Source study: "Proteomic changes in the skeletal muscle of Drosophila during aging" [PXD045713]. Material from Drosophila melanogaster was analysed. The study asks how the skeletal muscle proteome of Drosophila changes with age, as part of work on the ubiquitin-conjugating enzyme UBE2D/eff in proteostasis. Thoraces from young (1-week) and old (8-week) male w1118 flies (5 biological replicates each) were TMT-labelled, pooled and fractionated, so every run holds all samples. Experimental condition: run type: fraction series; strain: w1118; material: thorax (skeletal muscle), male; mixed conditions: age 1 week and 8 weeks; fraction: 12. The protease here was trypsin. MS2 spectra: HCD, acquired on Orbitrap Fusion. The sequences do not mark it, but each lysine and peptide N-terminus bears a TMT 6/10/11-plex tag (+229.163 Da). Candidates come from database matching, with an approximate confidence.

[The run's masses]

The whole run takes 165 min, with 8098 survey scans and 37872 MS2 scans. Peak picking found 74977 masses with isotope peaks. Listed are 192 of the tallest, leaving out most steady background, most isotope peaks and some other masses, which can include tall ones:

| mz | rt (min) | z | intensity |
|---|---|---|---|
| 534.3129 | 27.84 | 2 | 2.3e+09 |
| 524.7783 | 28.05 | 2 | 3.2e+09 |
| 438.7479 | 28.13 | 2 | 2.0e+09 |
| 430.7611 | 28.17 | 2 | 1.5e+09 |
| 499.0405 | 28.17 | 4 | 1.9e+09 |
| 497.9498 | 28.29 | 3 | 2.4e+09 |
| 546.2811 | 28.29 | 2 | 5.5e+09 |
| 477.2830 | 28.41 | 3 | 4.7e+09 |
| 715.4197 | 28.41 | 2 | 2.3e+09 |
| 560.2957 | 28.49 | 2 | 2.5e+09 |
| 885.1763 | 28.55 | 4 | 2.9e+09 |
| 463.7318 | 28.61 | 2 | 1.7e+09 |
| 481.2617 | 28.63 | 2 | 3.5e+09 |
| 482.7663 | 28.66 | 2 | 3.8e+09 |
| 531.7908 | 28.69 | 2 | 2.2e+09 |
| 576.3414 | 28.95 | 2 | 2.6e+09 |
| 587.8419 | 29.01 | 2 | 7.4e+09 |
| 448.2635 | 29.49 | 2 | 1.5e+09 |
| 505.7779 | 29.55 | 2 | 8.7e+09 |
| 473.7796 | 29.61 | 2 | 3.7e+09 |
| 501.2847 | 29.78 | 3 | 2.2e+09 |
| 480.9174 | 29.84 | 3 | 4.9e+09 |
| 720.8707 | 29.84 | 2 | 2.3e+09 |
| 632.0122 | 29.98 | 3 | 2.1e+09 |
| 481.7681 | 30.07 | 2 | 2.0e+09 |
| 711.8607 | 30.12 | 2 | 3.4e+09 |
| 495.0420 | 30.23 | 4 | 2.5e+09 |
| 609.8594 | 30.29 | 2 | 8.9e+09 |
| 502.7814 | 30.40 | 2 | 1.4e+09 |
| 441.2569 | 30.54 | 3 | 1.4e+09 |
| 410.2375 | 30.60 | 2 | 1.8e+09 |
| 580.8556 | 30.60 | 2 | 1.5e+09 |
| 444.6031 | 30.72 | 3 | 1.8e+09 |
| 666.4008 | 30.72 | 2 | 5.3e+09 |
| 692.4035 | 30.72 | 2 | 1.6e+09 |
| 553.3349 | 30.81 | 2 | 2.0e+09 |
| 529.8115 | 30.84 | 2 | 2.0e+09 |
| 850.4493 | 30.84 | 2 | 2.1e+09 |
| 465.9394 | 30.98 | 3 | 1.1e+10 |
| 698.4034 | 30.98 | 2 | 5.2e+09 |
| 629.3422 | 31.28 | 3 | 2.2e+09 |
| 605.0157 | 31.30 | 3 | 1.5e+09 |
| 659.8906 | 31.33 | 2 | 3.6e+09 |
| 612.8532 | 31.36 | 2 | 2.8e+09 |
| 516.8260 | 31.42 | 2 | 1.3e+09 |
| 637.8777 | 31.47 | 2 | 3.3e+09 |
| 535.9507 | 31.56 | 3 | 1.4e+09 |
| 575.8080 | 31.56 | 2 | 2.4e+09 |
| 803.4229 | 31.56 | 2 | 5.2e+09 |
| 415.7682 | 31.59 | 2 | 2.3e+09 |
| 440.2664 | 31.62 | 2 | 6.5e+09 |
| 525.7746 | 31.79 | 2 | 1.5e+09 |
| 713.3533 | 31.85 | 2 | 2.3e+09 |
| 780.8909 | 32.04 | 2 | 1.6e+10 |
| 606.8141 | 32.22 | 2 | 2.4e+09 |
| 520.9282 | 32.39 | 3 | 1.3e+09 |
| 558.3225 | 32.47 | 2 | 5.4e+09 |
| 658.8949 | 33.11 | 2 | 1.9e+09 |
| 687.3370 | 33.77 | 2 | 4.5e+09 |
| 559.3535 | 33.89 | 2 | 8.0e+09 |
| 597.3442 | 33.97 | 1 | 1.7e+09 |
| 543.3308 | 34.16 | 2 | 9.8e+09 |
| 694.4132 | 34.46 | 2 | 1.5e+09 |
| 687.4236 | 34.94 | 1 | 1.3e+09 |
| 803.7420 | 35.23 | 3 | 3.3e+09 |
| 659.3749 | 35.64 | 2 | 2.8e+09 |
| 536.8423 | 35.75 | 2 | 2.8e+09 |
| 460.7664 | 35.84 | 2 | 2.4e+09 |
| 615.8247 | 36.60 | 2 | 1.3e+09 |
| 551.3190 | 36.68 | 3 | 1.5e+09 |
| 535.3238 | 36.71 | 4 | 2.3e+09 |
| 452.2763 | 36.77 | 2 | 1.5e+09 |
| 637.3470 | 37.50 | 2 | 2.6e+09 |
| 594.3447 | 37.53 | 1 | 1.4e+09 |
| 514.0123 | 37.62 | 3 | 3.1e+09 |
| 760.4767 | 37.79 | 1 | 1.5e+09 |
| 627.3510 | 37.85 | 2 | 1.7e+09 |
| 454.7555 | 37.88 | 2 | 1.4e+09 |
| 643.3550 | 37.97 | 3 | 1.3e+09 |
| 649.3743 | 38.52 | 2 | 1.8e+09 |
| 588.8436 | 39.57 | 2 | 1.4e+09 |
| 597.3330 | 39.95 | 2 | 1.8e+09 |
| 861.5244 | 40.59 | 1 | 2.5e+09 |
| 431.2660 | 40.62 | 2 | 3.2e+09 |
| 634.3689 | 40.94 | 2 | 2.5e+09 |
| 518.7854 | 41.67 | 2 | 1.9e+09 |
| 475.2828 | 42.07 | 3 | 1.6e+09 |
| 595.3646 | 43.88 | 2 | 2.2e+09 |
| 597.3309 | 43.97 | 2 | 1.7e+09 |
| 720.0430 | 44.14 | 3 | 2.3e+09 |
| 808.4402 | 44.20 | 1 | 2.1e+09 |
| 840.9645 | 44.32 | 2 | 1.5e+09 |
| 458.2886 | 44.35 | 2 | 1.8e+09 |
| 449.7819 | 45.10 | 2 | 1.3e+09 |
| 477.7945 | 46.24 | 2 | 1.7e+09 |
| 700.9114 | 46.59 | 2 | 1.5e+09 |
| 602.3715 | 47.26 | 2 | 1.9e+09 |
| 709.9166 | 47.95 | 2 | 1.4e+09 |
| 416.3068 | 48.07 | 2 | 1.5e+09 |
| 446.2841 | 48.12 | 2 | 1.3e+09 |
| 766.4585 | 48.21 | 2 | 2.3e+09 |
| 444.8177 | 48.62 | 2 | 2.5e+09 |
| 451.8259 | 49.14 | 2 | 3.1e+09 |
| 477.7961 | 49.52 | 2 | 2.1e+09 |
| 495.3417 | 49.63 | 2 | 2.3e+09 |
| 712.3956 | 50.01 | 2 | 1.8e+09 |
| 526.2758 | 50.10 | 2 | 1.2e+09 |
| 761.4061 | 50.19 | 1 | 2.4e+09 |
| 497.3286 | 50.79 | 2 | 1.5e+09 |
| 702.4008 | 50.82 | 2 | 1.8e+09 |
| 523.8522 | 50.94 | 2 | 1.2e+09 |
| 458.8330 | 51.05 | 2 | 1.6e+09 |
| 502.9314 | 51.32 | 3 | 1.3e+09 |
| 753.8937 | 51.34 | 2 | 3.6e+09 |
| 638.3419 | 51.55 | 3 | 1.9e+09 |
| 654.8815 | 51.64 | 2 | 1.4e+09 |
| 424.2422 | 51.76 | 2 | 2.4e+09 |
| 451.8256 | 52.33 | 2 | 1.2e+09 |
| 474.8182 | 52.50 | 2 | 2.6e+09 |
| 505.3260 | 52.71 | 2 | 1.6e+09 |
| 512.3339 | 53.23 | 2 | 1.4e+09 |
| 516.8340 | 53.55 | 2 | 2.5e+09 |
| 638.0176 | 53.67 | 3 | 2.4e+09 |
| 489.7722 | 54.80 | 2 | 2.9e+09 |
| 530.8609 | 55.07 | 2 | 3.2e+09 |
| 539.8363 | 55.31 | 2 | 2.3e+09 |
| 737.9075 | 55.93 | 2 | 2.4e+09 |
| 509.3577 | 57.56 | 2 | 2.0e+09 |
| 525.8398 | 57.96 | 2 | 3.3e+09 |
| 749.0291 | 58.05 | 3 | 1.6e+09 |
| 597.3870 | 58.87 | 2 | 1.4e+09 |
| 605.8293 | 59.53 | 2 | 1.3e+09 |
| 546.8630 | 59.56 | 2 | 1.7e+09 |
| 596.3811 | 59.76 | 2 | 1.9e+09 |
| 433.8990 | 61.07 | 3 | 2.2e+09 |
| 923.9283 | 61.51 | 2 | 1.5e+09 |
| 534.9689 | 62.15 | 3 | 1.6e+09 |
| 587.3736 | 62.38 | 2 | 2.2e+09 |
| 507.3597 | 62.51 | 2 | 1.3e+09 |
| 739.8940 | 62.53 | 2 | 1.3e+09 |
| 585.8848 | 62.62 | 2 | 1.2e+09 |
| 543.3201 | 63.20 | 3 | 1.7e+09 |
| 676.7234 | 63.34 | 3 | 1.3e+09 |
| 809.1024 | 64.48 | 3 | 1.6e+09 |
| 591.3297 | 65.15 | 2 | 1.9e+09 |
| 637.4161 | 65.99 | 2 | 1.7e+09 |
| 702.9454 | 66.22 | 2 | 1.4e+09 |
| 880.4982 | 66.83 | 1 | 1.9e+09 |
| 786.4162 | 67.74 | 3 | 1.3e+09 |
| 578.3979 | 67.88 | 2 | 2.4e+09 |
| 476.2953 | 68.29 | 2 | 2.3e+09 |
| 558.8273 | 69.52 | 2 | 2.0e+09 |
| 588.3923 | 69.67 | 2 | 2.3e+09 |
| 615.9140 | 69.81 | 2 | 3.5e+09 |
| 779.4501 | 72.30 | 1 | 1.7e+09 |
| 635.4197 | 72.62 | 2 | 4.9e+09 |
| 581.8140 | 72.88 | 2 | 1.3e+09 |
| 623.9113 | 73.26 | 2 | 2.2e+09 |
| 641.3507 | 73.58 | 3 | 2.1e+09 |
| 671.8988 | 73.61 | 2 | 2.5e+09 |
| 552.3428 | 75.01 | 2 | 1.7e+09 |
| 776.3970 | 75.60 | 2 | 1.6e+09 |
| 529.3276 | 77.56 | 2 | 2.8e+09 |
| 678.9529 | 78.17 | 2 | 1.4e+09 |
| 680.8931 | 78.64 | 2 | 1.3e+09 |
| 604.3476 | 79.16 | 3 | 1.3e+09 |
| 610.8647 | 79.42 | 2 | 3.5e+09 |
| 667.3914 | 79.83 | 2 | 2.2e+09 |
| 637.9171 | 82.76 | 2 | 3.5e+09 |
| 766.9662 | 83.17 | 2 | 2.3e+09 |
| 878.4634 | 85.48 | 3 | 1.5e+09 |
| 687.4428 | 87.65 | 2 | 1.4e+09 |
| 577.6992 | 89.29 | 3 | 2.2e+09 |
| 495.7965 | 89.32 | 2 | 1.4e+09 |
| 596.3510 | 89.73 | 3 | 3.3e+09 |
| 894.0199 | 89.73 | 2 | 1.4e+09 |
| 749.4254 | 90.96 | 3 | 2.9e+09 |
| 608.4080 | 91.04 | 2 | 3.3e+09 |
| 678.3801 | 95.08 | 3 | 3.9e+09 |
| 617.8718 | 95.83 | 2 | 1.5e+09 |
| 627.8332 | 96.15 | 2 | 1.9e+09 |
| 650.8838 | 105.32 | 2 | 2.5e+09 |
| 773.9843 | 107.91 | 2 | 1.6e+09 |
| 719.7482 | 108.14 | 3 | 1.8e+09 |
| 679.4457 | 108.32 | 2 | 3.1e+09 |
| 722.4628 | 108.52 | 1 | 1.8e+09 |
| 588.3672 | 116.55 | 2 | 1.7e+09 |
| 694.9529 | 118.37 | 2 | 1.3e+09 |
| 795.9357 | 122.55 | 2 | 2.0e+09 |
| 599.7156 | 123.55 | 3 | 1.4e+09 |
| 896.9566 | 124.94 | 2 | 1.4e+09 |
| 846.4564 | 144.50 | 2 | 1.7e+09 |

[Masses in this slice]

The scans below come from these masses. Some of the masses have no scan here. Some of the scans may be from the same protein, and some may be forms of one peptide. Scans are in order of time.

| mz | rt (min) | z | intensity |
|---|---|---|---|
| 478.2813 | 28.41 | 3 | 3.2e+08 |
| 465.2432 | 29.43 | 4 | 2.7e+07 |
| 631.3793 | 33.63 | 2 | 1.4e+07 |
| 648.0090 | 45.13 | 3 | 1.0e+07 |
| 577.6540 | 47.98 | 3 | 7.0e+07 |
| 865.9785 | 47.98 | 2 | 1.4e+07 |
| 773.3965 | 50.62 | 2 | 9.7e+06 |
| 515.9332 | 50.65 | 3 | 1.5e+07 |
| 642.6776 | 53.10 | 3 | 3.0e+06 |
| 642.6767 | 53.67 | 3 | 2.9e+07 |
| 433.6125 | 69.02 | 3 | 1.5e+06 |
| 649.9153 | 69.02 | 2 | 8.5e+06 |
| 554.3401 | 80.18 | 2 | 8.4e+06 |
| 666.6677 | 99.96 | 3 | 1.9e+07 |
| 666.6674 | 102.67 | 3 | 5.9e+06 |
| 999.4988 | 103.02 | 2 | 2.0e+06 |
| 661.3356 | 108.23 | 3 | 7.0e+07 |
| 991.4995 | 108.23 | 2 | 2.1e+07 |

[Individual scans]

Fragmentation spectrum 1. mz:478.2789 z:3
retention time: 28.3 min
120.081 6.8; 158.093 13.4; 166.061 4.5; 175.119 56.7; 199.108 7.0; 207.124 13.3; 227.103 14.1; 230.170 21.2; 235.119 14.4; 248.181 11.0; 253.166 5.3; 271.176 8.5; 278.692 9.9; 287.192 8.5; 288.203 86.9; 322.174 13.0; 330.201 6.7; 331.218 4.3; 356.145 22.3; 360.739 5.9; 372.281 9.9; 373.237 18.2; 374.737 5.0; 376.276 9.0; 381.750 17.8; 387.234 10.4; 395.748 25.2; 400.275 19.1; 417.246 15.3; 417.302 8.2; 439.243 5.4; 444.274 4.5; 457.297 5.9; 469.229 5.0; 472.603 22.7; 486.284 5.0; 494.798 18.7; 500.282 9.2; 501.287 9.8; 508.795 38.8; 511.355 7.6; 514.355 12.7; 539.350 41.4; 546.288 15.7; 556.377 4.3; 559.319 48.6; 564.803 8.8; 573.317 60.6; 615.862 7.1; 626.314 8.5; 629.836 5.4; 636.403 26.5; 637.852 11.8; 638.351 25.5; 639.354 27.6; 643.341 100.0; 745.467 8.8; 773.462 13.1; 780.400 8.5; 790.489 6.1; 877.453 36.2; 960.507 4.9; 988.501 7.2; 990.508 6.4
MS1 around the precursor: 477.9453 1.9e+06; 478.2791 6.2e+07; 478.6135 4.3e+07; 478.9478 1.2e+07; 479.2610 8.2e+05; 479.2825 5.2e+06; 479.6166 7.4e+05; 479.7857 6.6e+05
Interpretation: GIRPHPEEIR
Conf.: 99%
From: Dolichyl-diphosphooligosaccharide--protein glycosyltransferase subunit 1 (CG33303-RA, R9S0M5)
Peak labels: y1-NH3+ = 158.093 | y1+ = 175.119 | internal-PE-CO = 199.108 | internal-PH-CO = 207.124 | internal-PE = 227.103 | tag ion = 230.170 | internal-PH = 235.119 | y2-NH3+ = 271.176 | b3++ = 278.692 | b1+ = 287.192 | y2+ = 288.203 | y5++ = 322.174 | internal-PEE = 356.145 | a2+ = 372.281 | b5-NH3++ = 387.234 | b5++ = 395.748 | b2+ = 400.275 | y3+ = 417.246 | b6++ = 444.274 | internal-PEEI = 469.229 | prec-NH3+++ = 472.603 | b7-NH3++ = 500.282 | b7++ = 508.795 | b3-NH3+ = 539.350 | y4+ = 546.288 | b3+ = 556.377 | b8-NH3++ = 564.803 | b8++ = 573.317 | y5-NH3+ = 626.314 | b4-NH3+ = 636.403 | y5+ = 643.341 | b5-NH3+ = 773.462 | y6+ = 780.400 | b5+ = 790.489 | y7+ = 877.453

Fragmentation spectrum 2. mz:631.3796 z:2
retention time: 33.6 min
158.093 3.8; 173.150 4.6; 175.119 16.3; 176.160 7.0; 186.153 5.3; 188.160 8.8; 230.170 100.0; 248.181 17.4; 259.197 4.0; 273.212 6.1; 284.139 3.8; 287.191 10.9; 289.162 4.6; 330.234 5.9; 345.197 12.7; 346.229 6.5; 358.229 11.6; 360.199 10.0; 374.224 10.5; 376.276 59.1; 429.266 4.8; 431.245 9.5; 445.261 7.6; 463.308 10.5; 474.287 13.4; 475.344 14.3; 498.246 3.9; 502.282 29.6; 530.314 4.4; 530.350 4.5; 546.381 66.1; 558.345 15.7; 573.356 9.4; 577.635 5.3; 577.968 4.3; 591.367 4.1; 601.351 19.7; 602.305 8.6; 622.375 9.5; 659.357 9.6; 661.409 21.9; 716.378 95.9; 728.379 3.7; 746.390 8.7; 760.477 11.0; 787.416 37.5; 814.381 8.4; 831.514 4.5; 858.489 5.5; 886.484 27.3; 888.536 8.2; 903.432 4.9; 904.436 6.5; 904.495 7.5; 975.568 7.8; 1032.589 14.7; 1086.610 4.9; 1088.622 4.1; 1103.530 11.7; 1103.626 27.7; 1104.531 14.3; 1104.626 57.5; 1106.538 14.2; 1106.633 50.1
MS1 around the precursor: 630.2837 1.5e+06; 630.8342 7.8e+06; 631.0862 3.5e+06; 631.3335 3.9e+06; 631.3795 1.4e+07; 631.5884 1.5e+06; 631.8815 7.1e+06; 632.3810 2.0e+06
Interpretation: GSGAVDAVK
Conf.: 99%
From: Protein ELYS homolog (Elys, Q9VWE6)
Peak labels: tag ion = 230.170 | a1+ = 259.197 | b1+ = 287.191 | a2+ = 346.229 | b2+ = 374.224 | y1+ = 376.276 | b3+ = 431.245 | a4+ = 474.287 | y2+ = 475.344 | b4+ = 502.282 | y3+ = 546.381 | a5+ = 573.356 | b5+ = 601.351 | prec-H2O++ = 622.375 | y4+ = 661.409 | b6+ = 716.378 | y5+ = 760.477 | b7+ = 787.416 | y6+ = 831.514 | a8+ = 858.489 | b8+ = 886.484 | y7+ = 888.536 | y8+ = 975.568
Looks chimeric with: QATESPWGR, 2+, precursor 630.83. Ions: y1+ = 175.119 | b2+ = 429.266 | b3+ = 530.314 | y5+ = 602.305 | b4+ = 659.357 | b5+ = 746.390 | y8+ = 903.432

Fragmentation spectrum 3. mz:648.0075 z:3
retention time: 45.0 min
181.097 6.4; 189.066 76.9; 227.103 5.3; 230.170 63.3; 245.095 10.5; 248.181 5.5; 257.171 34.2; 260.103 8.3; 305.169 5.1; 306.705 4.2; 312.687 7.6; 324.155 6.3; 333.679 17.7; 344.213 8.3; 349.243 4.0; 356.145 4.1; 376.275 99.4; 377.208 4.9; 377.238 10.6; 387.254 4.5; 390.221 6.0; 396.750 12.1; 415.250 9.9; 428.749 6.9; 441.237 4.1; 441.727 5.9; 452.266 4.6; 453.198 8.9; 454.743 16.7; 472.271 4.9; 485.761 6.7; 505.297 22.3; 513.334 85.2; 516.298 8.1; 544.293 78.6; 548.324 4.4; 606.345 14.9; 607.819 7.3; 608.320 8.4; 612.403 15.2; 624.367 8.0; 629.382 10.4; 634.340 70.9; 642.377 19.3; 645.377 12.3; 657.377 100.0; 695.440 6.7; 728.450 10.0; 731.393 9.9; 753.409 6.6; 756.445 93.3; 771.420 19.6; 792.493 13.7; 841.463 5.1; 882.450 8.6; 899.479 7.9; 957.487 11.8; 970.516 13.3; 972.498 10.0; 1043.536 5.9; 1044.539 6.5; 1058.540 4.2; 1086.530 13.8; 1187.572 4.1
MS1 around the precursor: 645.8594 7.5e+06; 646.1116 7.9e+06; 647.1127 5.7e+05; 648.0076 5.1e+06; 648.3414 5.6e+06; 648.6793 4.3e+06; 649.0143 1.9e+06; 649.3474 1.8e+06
Interpretation: FQEPPEEPM(ox)VHK
Conf.: 99%
From: Limpet, isoform K (Lmpt, Q7KUQ6)
Peak labels: tag ion = 230.170 | y2++ = 257.171 | y3++ = 306.705 | internal-EPP = 324.155 | a1+ = 349.243 | internal-PEE = 356.145 | y1+ = 376.275 | b1+ = 377.238 | y5-CH4SO++ = 396.750 | y5++ = 428.749 | internal-EPPE = 453.198 | b2+ = 505.297 | y2+ = 513.334 | a3+ = 606.345 | y3+ = 612.403 | b3+ = 634.340 | y4-CH4SO+ = 695.440 | b4+ = 731.393 | y5-CH4SO+ = 792.493 | b6+ = 957.487 | a7+ = 1058.540 | b7+ = 1086.530

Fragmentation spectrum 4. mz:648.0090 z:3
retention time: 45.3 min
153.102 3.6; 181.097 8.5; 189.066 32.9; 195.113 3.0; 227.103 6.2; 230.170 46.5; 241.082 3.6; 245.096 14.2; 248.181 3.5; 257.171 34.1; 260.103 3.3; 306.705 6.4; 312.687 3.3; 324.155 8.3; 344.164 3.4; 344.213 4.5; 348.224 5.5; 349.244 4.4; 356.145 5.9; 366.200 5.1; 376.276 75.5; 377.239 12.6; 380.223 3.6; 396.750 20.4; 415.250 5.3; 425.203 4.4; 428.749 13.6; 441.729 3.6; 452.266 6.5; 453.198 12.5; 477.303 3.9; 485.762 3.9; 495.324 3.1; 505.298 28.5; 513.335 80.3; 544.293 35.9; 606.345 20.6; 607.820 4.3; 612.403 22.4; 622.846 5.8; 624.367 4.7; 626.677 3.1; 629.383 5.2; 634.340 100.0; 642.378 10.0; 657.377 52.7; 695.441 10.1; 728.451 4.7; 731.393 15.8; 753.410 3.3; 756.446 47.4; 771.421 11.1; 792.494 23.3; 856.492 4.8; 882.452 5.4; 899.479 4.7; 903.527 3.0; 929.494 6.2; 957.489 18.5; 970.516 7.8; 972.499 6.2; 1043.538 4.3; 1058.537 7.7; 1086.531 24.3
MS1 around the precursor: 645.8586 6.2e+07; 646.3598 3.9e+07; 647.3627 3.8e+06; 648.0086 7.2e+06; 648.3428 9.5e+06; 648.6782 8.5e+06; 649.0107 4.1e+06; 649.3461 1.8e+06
Same precursor as scan 3 and at about the same time. Shared peaks include scan 3's b6+, b7+, y1+, y2+, y2++, y3+, y3++ and y5++.
Interpretation: FQEPPEEPM(ox)VHK
Conf.: 99%
From: Limpet, isoform K (Lmpt, Q7KUQ6)
Peak labels: internal-PP = 195.113 | internal-EP = 227.103 | tag ion = 230.170 | internal-PM(ox) = 245.096 | y2++ = 257.171 | y3++ = 306.705 | internal-EPP = 324.155 | internal-PM(ox)V = 344.164 | y4-CH4SO++ = 348.224 | a1+ = 349.244 | internal-PEE = 356.145 | y1+ = 376.276 | b1+ = 377.239 | y4++ = 380.223 | y5-CH4SO++ = 396.750 | y5++ = 428.749 | internal-EPPE = 453.198 | a2+ = 477.303 | y2-H2O+ = 495.324 | b2+ = 505.298 | y2+ = 513.335 | a3+ = 606.345 | y3+ = 612.403 | prec-CH4SO+++ = 626.677 | b3+ = 634.340 | y4-CH4SO+ = 695.441 | b4+ = 731.393 | y5-CH4SO+ = 792.494 | y5+ = 856.492 | a6+ = 929.494 | b6+ = 957.489 | a7+ = 1058.537 | b7+ = 1086.531

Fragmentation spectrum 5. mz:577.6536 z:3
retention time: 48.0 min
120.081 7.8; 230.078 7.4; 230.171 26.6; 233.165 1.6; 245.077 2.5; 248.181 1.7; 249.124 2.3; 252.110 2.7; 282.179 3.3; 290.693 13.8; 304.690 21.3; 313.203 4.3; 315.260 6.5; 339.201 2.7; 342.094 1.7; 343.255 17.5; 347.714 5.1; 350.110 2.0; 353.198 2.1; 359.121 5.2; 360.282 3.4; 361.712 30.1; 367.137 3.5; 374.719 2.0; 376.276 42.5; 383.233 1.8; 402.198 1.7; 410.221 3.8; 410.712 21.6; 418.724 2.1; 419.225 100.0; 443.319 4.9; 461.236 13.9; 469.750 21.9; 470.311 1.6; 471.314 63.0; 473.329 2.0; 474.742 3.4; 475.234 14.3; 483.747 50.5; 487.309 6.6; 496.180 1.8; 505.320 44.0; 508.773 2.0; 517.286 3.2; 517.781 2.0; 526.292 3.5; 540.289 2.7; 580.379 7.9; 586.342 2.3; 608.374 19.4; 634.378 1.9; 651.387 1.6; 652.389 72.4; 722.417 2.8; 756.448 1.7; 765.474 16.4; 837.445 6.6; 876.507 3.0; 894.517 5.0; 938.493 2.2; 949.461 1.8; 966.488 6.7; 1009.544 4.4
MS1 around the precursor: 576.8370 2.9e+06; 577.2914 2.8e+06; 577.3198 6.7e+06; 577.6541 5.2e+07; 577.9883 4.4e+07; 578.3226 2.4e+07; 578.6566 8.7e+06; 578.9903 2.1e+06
Interpretation: IQHNDEIFEK
Conf.: 99%
From: Limpet, isoform K (Lmpt, Q7KUQ6)
Peak labels: imm(F) = 120.081 | internal-ND = 230.078 | tag ion = 230.171 | internal-DE = 245.077 | internal-HN = 252.110 | b3++ = 304.690 | a1+ = 315.260 | b1+ = 343.255 | b4-NH3++ = 353.198 | internal-NDE = 359.121 | b4++ = 361.712 | internal-HND = 367.137 | y1+ = 376.276 | b5-H2O++ = 410.221 | b5-NH3++ = 410.712 | b5++ = 419.225 | a2+ = 443.319 | b2+ = 471.314 | b6-H2O++ = 474.742 | b6-NH3++ = 475.234 | b6++ = 483.747 | y2-H2O+ = 487.309 | internal-HNDE = 496.180 | y2+ = 505.320 | b7++ = 540.289 | a3+ = 580.379 | b3+ = 608.374 | y3-H2O+ = 634.378 | y3+ = 652.389 | b4+ = 722.417 | y4+ = 765.474 | b5+ = 837.445 | y5-H2O+ = 876.507 | y5+ = 894.517 | a6+ = 938.493 | b6-NH3+ = 949.461 | b6+ = 966.488 | y6+ = 1009.544

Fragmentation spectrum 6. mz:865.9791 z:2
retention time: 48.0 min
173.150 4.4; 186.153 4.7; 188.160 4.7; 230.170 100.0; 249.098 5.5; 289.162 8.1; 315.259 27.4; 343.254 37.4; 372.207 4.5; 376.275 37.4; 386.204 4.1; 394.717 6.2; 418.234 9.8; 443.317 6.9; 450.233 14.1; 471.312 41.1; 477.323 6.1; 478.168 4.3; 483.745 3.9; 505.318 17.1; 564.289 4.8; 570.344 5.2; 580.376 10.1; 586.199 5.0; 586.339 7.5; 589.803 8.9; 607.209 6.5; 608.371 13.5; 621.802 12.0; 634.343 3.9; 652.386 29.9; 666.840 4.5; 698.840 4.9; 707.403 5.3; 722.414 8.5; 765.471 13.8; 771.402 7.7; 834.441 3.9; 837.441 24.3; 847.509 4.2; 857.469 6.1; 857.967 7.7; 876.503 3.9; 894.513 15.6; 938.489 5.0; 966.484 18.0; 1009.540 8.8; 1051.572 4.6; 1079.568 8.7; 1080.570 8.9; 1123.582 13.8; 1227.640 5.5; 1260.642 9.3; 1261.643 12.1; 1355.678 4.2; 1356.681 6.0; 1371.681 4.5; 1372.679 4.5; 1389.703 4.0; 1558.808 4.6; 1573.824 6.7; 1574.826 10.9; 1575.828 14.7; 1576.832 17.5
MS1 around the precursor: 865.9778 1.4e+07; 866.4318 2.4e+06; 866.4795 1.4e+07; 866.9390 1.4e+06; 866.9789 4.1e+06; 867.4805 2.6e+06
Same neutral mass as scan 5, in a different charge state and at about the same time. Recurring here: that scan's b6+, b6++, y1+, y2+, y3+, y4+, y5+ and y6+.
Interpretation: IQHNDEIFEK
Conf.: 99%
From: Limpet, isoform K (Lmpt, Q7KUQ6)
Peak labels: tag ion = 230.170 | a1+ = 315.259 | b1+ = 343.254 | y1+ = 376.275 | a2+ = 443.317 | b2+ = 471.312 | b6++ = 483.745 | y2+ = 505.318 | a3+ = 580.376 | b3+ = 608.371 | y3+ = 652.386 | b4+ = 722.414 | y4+ = 765.471 | b5+ = 837.441 | prec-NH3++ = 857.469 | prec-NH3++ iso1 = 857.967 | y5-H2O+ = 876.503 | y5+ = 894.513 | a6+ = 938.489 | b6+ = 966.484 | y6+ = 1009.540 | a7+ = 1051.572 | b7+ = 1079.568 | b7+ iso1 = 1080.570 | y7+ = 1123.582 | y8+ = 1260.642 | y8+ iso1 = 1261.643 | b9+ = 1355.678 | b9+ iso1 = 1356.681 | y9-NH3+ = 1371.681 | y9-NH3+ iso1 = 1372.679

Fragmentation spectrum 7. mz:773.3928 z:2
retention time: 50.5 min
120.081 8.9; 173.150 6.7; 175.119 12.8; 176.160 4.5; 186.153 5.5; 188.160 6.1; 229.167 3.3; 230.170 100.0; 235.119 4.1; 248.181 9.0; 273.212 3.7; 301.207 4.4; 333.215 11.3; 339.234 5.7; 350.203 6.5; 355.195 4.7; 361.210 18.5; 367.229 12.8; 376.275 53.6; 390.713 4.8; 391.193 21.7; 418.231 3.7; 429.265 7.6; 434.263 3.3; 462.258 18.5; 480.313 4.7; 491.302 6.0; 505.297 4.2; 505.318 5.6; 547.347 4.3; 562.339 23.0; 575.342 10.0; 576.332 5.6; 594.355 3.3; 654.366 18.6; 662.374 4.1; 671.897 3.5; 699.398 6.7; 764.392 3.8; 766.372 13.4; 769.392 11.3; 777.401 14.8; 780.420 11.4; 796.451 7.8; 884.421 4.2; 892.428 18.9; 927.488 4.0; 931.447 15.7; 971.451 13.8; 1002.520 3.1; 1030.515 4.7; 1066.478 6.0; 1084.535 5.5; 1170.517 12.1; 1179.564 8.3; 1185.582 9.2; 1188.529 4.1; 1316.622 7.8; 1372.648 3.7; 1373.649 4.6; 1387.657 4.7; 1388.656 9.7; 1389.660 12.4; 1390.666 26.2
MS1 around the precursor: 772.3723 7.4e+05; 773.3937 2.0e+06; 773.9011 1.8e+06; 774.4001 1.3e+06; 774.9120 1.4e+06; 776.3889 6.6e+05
Interpretation: HLNADFLDSER
Conf.: 90%
From: Limpet, isoform K (Lmpt, Q7KUQ6)
Peak labels: imm(F) = 120.081 | y1+ = 175.119 | tag ion = 230.170 | a1+ = 339.234 | b1+ = 367.229 | b5++ = 390.713 | y3+ = 391.193 | b2+ = 480.313 | b3+ = 594.355 | prec-H2O++ = 764.392 | y6+ = 766.372 | b5+ = 780.420 | b6+ = 927.488 | y9+ = 1066.478 | y10+ = 1179.564

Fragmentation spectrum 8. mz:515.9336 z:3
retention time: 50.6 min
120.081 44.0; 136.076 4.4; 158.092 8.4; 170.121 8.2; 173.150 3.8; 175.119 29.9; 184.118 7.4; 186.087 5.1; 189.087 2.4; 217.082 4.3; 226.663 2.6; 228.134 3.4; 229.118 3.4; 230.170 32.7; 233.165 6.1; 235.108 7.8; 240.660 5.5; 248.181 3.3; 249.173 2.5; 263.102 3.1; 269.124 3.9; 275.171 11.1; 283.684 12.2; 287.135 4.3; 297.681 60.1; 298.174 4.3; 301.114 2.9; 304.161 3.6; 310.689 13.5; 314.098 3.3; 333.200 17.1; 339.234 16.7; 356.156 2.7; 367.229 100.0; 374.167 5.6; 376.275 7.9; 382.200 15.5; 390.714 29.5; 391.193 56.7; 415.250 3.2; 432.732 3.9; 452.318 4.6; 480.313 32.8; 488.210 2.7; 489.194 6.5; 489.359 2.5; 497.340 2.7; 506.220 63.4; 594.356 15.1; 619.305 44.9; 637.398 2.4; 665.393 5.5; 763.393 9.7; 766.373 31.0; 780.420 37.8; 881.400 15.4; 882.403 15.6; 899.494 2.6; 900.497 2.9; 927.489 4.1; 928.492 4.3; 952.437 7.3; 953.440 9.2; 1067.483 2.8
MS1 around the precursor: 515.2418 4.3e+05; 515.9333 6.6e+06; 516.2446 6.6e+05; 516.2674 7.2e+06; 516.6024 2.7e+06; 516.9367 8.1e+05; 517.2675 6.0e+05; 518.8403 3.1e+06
Same neutral mass as scan 7, at another charge and at about the same time. The peaks in common include that scan's b2+, b3+, b5+, b5++, b6+, y1+, y3+ and y6+.
Interpretation: HLNADFLDSER
Conf.: 99%
From: Limpet, isoform K (Lmpt, Q7KUQ6)
Peak labels: imm(F) = 120.081 | y1-NH3+ = 158.092 | y1+ = 175.119 | b1++ = 184.118 | internal-NA = 186.087 | internal-SE-CO = 189.087 | internal-SE = 217.082 | internal-LN = 228.134 | internal-LD = 229.118 | tag ion = 230.170 | internal-DF-CO = 235.108 | b2++ = 240.660 | internal-DF = 263.102 | y2-NH3+ = 287.135 | b3++ = 297.681 | internal-NAD = 301.114 | y2+ = 304.161 | b4++ = 333.200 | a1+ = 339.234 | b1+ = 367.229 | y3-NH3+ = 374.167 | b5-NH3++ = 382.200 | b5++ = 390.714 | y3+ = 391.193 | a2+ = 452.318 | b2+ = 480.313 | y4-H2O+ = 488.210 | y4-NH3+ = 489.194 | y4+ = 506.220 | b3+ = 594.356 | y5+ = 619.305 | a4+ = 637.398 | b4+ = 665.393 | b5-NH3+ = 763.393 | y6+ = 766.373 | b5+ = 780.420 | y7+ = 881.400 | y7+ iso1 = 882.403 | a6+ = 899.494 | a6+ iso1 = 900.497 | b6+ = 927.489 | b6+ iso1 = 928.492 | y8+ = 952.437

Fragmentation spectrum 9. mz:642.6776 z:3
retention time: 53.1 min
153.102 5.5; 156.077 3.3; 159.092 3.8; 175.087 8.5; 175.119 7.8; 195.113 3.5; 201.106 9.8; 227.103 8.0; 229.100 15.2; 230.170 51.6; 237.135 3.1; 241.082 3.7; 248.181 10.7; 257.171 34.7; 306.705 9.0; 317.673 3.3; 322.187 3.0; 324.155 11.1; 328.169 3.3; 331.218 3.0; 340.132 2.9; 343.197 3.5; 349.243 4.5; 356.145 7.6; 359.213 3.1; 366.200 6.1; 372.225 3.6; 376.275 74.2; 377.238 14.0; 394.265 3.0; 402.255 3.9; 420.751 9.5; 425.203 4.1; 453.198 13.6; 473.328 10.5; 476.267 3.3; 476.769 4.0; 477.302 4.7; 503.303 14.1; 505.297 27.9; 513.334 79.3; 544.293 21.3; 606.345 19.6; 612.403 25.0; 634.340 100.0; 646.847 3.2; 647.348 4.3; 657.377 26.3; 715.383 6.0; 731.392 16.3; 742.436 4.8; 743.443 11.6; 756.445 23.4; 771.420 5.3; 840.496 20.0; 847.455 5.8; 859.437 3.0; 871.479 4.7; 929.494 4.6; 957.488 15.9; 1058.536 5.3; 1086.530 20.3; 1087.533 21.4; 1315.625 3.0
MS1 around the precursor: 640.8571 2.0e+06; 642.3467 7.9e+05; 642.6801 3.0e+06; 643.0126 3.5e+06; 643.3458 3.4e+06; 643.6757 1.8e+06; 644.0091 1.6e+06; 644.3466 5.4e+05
Compared with scan 3, the neutral mass is about 15.99 Da lighter. Recurring here: that scan's b4+, b6+, b7+, y1+, y2+, y2++, y3+ and y3++. Shifted by that mass, divided by the ion's charge: scan 3's y5++ to 420.751.
Interpretation: FQEPPEEPMVHK
Conf.: 99%
From: Limpet, isoform K (Lmpt, Q7KUQ6)
Peak labels: internal-PP = 195.113 | internal-PM-CO = 201.106 | internal-EP = 227.103 | internal-PM = 229.100 | tag ion = 230.170 | internal-VH = 237.135 | y2++ = 257.171 | y3++ = 306.705 | internal-EPP = 324.155 | internal-PMV = 328.169 | a1+ = 349.243 | internal-PEE = 356.145 | y4++ = 372.225 | y1+ = 376.275 | b1+ = 377.238 | y5++ = 420.751 | internal-EPPE = 453.198 | y6-H2O++ = 476.267 | a2+ = 477.302 | b2+ = 505.297 | y2+ = 513.334 | a3+ = 606.345 | y3+ = 612.403 | b3+ = 634.340 | y9++ = 646.847 | y9++ iso1 = 647.348 | b4+ = 731.392 | y4+ = 743.443 | y5+ = 840.496 | a6+ = 929.494 | b6+ = 957.488 | a7+ = 1058.536 | b7+ = 1086.530 | b7+ iso1 = 1087.533

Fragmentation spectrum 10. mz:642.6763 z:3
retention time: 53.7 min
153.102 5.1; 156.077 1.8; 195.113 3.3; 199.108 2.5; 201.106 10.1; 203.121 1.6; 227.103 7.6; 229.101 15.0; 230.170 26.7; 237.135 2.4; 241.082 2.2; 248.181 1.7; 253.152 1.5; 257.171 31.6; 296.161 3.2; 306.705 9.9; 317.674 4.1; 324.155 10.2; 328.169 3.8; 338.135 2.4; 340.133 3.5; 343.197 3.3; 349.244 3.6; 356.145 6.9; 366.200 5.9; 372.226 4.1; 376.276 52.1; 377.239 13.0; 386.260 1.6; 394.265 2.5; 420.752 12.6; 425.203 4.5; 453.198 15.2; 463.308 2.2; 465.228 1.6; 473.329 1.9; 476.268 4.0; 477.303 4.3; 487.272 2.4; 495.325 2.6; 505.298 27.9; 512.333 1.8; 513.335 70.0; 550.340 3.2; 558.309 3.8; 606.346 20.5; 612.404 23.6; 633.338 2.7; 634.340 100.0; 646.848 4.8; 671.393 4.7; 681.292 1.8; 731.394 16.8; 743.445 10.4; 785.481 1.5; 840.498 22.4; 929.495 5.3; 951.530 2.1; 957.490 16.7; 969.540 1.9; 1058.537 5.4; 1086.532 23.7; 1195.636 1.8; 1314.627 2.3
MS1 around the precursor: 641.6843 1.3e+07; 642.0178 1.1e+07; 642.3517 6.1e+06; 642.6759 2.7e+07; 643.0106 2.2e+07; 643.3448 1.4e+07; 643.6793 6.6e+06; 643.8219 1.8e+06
The same precursor as scan 9. Recurring here: scan 9's y2++, y3+, y3++, y4+, y4++, y5+, y5++ and y9++.
Interpretation: FQEPPEEPMVHK
Conf.: 99%
From: Limpet, isoform K (Lmpt, Q7KUQ6)
Peak labels: internal-PP = 195.113 | internal-EP-CO = 199.108 | internal-PM-CO = 201.106 | internal-EP = 227.103 | internal-PM = 229.101 | tag ion = 230.170 | internal-VH = 237.135 | y2++ = 257.171 | y3++ = 306.705 | internal-EPP = 324.155 | internal-PMV = 328.169 | internal-PEE-H2O = 338.135 | a1+ = 349.244 | internal-PEE = 356.145 | y4++ = 372.226 | y1+ = 376.276 | b1+ = 377.239 | y5++ = 420.752 | internal-EPPE = 453.198 | internal-PMVH = 465.228 | y6-H2O++ = 476.268 | a2+ = 477.303 | y2-H2O+ = 495.325 | b2+ = 505.298 | y2+ = 513.335 | a3+ = 606.346 | y3+ = 612.404 | b3+ = 634.340 | y9++ = 646.848 | internal-PPEEPM = 681.292 | b4+ = 731.394 | y4+ = 743.445 | y5+ = 840.498 | a6+ = 929.495 | y6-H2O+ = 951.530 | b6+ = 957.490 | y6+ = 969.540 | a7+ = 1058.537 | b7+ = 1086.532 | y8+ = 1195.636 | b9+ = 1314.627

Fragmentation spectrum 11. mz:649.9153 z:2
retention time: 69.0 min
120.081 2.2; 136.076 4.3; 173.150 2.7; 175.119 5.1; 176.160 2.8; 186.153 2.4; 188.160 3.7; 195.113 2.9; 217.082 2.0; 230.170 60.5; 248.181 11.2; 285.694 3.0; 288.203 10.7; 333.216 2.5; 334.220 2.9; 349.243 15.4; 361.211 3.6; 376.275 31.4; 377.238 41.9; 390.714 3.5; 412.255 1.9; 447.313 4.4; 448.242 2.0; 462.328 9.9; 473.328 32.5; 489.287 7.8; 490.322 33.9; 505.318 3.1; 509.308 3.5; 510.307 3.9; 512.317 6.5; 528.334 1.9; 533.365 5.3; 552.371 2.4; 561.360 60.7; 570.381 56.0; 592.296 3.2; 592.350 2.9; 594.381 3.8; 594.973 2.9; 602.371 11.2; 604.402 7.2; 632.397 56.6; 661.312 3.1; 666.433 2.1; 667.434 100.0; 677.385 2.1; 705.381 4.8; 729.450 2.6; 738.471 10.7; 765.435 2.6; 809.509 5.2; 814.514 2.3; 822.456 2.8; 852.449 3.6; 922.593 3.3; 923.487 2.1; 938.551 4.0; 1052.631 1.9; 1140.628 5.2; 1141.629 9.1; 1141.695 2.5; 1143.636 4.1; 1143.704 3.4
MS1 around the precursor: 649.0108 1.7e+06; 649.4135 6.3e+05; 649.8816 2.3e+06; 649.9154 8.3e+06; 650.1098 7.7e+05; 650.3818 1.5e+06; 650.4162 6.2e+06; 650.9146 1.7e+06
Interpretation: FIAAPPPK
Conf.: 99%
From: La-related protein 1 (larp, Q9VAW5)
Peak labels: imm(F) = 120.081 | internal-PP = 195.113 | tag ion = 230.170 | y4++ = 334.220 | a1+ = 349.243 | y1+ = 376.275 | b1+ = 377.238 | a2+ = 462.328 | y2+ = 473.328 | b2+ = 490.322 | a3+ = 533.365 | y3-H2O+ = 552.371 | b3+ = 561.360 | y3+ = 570.381 | a4+ = 604.402 | b4+ = 632.397 | y4+ = 667.434 | b5+ = 729.450 | y5+ = 738.471 | y6+ = 809.509 | y7+ = 922.593

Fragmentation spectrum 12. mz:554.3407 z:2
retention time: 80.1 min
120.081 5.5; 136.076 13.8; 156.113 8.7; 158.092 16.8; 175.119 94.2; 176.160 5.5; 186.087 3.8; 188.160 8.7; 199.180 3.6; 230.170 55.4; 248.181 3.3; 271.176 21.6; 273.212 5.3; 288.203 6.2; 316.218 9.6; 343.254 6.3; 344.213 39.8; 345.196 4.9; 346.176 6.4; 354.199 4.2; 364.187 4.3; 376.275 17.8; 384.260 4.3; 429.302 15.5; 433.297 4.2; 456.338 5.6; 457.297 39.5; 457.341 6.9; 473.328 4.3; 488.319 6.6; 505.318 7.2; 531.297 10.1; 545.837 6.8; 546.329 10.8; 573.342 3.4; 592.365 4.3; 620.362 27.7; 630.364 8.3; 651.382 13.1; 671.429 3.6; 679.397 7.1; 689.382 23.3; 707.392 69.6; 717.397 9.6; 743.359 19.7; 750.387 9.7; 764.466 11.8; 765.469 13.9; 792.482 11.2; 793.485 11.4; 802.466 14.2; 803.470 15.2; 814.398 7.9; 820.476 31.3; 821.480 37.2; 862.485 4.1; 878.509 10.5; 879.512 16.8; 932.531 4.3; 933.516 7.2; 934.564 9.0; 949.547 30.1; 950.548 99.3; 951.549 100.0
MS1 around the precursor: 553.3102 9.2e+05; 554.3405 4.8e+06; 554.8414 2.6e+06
Interpretation: LYNSLIR
Conf.: 30%
Also possible: IYNSILR, probability 30%; LNYSLIR, probability 10%
From: RH06780p (CG32085, Q8SXG5), if the peptide is right
Peak labels, taking the likeliest candidate: imm(Y) = 136.076 | y1-NH3+ = 158.092 | y1+ = 175.119 | tag ion = 230.170 | y2-NH3+ = 271.176 | y2+ = 288.203 | b1+ = 343.254 | y3-NH3+ = 384.260 | y4+ = 488.319 | a3+ = 592.365 | b3+ = 620.362 | a4+ = 679.397 | b4-H2O+ = 689.382 | b4+ = 707.392 | a5+ = 792.482 | a5+ iso1 = 793.485 | b5-H2O+ = 802.466 | b5+ = 820.476

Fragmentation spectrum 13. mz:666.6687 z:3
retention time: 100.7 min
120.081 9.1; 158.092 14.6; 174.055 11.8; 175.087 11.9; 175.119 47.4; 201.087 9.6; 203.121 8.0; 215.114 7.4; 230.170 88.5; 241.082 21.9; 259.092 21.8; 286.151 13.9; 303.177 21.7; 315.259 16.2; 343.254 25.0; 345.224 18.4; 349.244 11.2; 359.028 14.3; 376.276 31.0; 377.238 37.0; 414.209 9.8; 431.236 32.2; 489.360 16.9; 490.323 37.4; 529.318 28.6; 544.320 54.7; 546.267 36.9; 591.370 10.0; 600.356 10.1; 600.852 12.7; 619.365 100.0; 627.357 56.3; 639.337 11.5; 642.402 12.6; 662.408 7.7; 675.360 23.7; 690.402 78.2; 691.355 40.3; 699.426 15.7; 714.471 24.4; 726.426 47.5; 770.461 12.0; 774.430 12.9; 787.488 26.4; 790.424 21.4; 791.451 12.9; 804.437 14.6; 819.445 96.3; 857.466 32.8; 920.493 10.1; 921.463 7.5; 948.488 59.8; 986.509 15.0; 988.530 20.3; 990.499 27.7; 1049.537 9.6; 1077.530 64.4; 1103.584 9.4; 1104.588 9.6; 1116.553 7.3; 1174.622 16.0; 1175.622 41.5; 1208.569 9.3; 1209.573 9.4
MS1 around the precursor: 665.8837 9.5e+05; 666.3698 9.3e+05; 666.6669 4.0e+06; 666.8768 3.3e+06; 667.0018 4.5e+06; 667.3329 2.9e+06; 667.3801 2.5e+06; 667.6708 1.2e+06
Interpretation: FLEAEEEMVM(ox)LQQR
Conf.: 70%
Also possible: FLEAEEEM(ox)VMLQQR, probability 30%
From: Limpet, isoform K (Lmpt, Q7KUQ6)
Peak labels, taking the likeliest candidate: imm(F) = 120.081 | y1-NH3+ = 158.092 | y1+ = 175.119 | internal-EA = 201.087 | tag ion = 230.170 | internal-EE-H2O = 241.082 | internal-EE = 259.092 | y2-NH3+ = 286.151 | y2+ = 303.177 | a1+ = 349.244 | b1+ = 377.238 | y3-NH3+ = 414.209 | y3+ = 431.236 | b2+ = 490.323 | y4+ = 544.320 | a3+ = 591.370 | b3+ = 619.365 | y5-CH4SO+ = 627.357 | a4+ = 662.408 | b4+ = 690.402 | y5+ = 691.355 | y6-CH4SO+ = 726.426 | y6+ = 790.424 | a5+ = 791.451 | b5+ = 819.445 | y7-CH4SO+ = 857.466 | a6+ = 920.493 | y7+ = 921.463 | b6+ = 948.488 | y8-CH4SO+ = 986.509 | a7+ = 1049.537 | b7+ = 1077.530 | b8+ = 1208.569 | b8+ iso1 = 1209.573

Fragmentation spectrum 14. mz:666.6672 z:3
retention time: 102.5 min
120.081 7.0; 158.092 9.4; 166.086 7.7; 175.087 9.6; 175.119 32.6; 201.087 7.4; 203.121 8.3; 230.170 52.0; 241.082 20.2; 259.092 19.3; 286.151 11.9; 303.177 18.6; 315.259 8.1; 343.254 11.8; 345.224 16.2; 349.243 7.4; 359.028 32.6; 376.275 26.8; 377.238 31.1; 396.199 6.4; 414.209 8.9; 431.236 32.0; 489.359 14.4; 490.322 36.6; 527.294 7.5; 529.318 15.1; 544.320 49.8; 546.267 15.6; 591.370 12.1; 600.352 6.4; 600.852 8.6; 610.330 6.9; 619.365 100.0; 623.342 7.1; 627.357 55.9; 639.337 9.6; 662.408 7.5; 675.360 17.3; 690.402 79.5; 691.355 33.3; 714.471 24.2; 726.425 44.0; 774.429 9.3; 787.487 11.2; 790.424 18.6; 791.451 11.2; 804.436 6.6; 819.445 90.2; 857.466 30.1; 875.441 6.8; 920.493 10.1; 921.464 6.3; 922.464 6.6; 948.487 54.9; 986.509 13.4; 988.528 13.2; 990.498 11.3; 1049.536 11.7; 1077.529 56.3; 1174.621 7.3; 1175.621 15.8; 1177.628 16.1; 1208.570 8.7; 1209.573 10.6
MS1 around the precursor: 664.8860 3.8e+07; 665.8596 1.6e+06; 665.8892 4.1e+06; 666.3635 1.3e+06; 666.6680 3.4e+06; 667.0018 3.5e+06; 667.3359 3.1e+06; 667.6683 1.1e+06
Interpretation: FLEAEEEMVM(ox)LQQR
Conf.: 75%
Also possible: FLEAEEEM(ox)VMLQQR, probability 25%
From: Limpet, isoform K (Lmpt, Q7KUQ6)
Peak labels, taking the likeliest candidate: imm(F) = 120.081 | y1-NH3+ = 158.092 | y1+ = 175.119 | internal-EA = 201.087 | tag ion = 230.170 | internal-EE-H2O = 241.082 | internal-EE = 259.092 | y2-NH3+ = 286.151 | y2+ = 303.177 | a1+ = 349.243 | b1+ = 377.238 | y3-NH3+ = 414.209 | y3+ = 431.236 | b2+ = 490.322 | y4-NH3+ = 527.294 | y4+ = 544.320 | a3+ = 591.370 | b3+ = 619.365 | y5-CH4SO+ = 627.357 | a4+ = 662.408 | b4+ = 690.402 | y5+ = 691.355 | y6-CH4SO+ = 726.425 | y6+ = 790.424 | a5+ = 791.451 | b5+ = 819.445 | y7-CH4SO+ = 857.466 | a6+ = 920.493 | y7+ = 921.464 | y7+ iso1 = 922.464 | b6+ = 948.487 | y8-CH4SO+ = 986.509 | a7+ = 1049.536 | b7+ = 1077.529 | b8+ = 1208.570 | b8+ iso1 = 1209.573

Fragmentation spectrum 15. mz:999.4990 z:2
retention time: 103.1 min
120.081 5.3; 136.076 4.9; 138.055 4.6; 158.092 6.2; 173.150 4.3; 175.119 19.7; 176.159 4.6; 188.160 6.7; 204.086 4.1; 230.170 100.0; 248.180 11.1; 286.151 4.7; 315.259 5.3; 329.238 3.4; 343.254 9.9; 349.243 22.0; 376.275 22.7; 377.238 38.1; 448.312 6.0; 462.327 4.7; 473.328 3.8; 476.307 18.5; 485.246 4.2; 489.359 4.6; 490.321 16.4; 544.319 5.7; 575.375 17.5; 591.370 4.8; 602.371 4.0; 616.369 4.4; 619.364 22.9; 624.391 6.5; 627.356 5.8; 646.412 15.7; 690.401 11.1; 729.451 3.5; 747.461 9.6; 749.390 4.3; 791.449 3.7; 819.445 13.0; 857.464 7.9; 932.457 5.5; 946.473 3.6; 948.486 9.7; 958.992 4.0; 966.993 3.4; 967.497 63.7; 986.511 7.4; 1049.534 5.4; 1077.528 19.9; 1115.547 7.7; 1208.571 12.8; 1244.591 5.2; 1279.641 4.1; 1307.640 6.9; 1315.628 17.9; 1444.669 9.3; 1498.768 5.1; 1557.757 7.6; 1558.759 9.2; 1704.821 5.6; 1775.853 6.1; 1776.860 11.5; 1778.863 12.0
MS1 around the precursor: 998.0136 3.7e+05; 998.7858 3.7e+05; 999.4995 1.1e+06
Interpretation: FLEAEEEMVM(ox)LQQR
Conf.: 99%
From: Limpet, isoform K (Lmpt, Q7KUQ6)
Peak labels: imm(F) = 120.081 | y1-NH3+ = 158.092 | y1+ = 175.119 | tag ion = 230.170 | y2-NH3+ = 286.151 | a1+ = 349.243 | b1+ = 377.238 | a2+ = 462.327 | b2+ = 490.321 | y4+ = 544.319 | a3+ = 591.370 | b3+ = 619.364 | y5-CH4SO+ = 627.356 | b4+ = 690.401 | a5+ = 791.449 | b5+ = 819.445 | y7-CH4SO+ = 857.464 | b6+ = 948.486 | prec-CH4SO++ = 967.497 | y8-CH4SO+ = 986.511 | a7+ = 1049.534 | b7+ = 1077.528 | y9-CH4SO+ = 1115.547 | b8+ = 1208.571 | y10-CH4SO+ = 1244.591 | a9+ = 1279.641 | b9+ = 1307.640 | y11-CH4SO+ = 1315.628 | y12-CH4SO+ = 1444.669 | y13-CH4SO+ = 1557.757 | y13-CH4SO+ iso1 = 1558.759

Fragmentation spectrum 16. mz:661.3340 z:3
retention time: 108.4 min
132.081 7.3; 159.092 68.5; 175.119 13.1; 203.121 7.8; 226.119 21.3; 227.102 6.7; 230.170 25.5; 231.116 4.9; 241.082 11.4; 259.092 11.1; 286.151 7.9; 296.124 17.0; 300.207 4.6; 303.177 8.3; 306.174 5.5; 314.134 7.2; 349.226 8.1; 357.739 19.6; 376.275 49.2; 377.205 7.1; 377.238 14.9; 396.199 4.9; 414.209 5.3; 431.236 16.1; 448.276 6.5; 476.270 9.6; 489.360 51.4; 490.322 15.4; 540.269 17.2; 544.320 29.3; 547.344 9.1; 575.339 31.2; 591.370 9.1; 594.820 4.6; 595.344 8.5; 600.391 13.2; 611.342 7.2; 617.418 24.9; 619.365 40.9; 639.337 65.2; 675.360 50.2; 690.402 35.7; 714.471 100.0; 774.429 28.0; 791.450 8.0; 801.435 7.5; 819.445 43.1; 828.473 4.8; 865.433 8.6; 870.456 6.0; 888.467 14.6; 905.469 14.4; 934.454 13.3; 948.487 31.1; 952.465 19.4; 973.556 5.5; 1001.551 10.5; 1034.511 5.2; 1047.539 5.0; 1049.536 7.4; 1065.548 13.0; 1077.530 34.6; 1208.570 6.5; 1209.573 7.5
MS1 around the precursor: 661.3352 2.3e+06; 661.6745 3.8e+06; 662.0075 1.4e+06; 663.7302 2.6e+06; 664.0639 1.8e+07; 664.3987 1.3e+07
Against scan 15, this peptide measures about 16.00 Da lighter. The peaks in common include that scan's b3+, b4+, b5+, b6+, b7+, b8+, y1+ and y4+.
Interpretation: FLEAEEEMVMLQQR
Conf.: 99%
From: Limpet, isoform K (Lmpt, Q7KUQ6)
Peak labels: y1+ = 175.119 | tag ion = 230.170 | y2-NH3+ = 286.151 | y2+ = 303.177 | b1+ = 377.238 | y3-NH3+ = 414.209 | y3+ = 431.236 | b2+ = 490.322 | y4+ = 544.320 | a3+ = 591.370 | b3+ = 619.365 | y5+ = 675.360 | b4+ = 690.402 | y6+ = 774.429 | a5+ = 791.450 | b5-H2O+ = 801.435 | b5+ = 819.445 | y7+ = 905.469 | b6+ = 948.487 | y8+ = 1034.511 | a7+ = 1049.536 | b7+ = 1077.530 | b8+ = 1208.570 | b8+ iso1 = 1209.573

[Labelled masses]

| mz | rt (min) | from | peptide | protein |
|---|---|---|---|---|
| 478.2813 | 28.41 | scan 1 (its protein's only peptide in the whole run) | GIRPHPEEIR | Dolichyl-diphosphooligosaccharide--protein glycosyltransferase subunit 1 (R9S0M5) (rests on one peptide) |
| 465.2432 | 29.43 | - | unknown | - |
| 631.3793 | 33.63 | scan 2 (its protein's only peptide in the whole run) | GSGAVDAVK | Elys (rests on one peptide) |
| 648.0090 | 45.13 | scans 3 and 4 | FQEPPEEPM(ox)VHK | Lmpt |
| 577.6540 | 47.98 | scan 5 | IQHNDEIFEK | Lmpt |
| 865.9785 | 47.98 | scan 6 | IQHNDEIFEK | Lmpt |
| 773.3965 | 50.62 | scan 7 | HLNADFLDSER | Lmpt |
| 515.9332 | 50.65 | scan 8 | HLNADFLDSER | Lmpt |
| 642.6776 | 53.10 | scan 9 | FQEPPEEPMVHK | Lmpt |
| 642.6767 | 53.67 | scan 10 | FQEPPEEPMVHK | Lmpt |
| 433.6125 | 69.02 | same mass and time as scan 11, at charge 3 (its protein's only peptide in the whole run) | FIAAPPPK | larp (rests on one peptide) |
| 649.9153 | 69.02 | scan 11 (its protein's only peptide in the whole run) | FIAAPPPK | larp (rests on one peptide) |
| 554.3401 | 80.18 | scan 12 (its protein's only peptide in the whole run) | LYNSLIR (only a guess) | RH06780p (Q8SXG5), if the peptide is right (rests on one peptide) |
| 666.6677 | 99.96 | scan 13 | FLEAEEEMVM(ox)LQQR (site uncertain) | Lmpt |
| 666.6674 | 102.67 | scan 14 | FLEAEEEMVM(ox)LQQR (site uncertain) | Lmpt |
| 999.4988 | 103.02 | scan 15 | FLEAEEEMVM(ox)LQQR | Lmpt |
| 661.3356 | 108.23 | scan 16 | FLEAEEEMVMLQQR | Lmpt |
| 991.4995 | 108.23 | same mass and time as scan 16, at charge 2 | FLEAEEEMVMLQQR | Lmpt |

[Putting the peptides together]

- Scans 3, 4, 5, 6, 7, 8, 9, 10, 13, 14, 15 and 16: 4 peptides of Limpet, isoform K (Lmpt, Q7KUQ6). These scans cover residues 345-358, 392-403, 1026-1035 and 1439-1449 of its 2147 residues.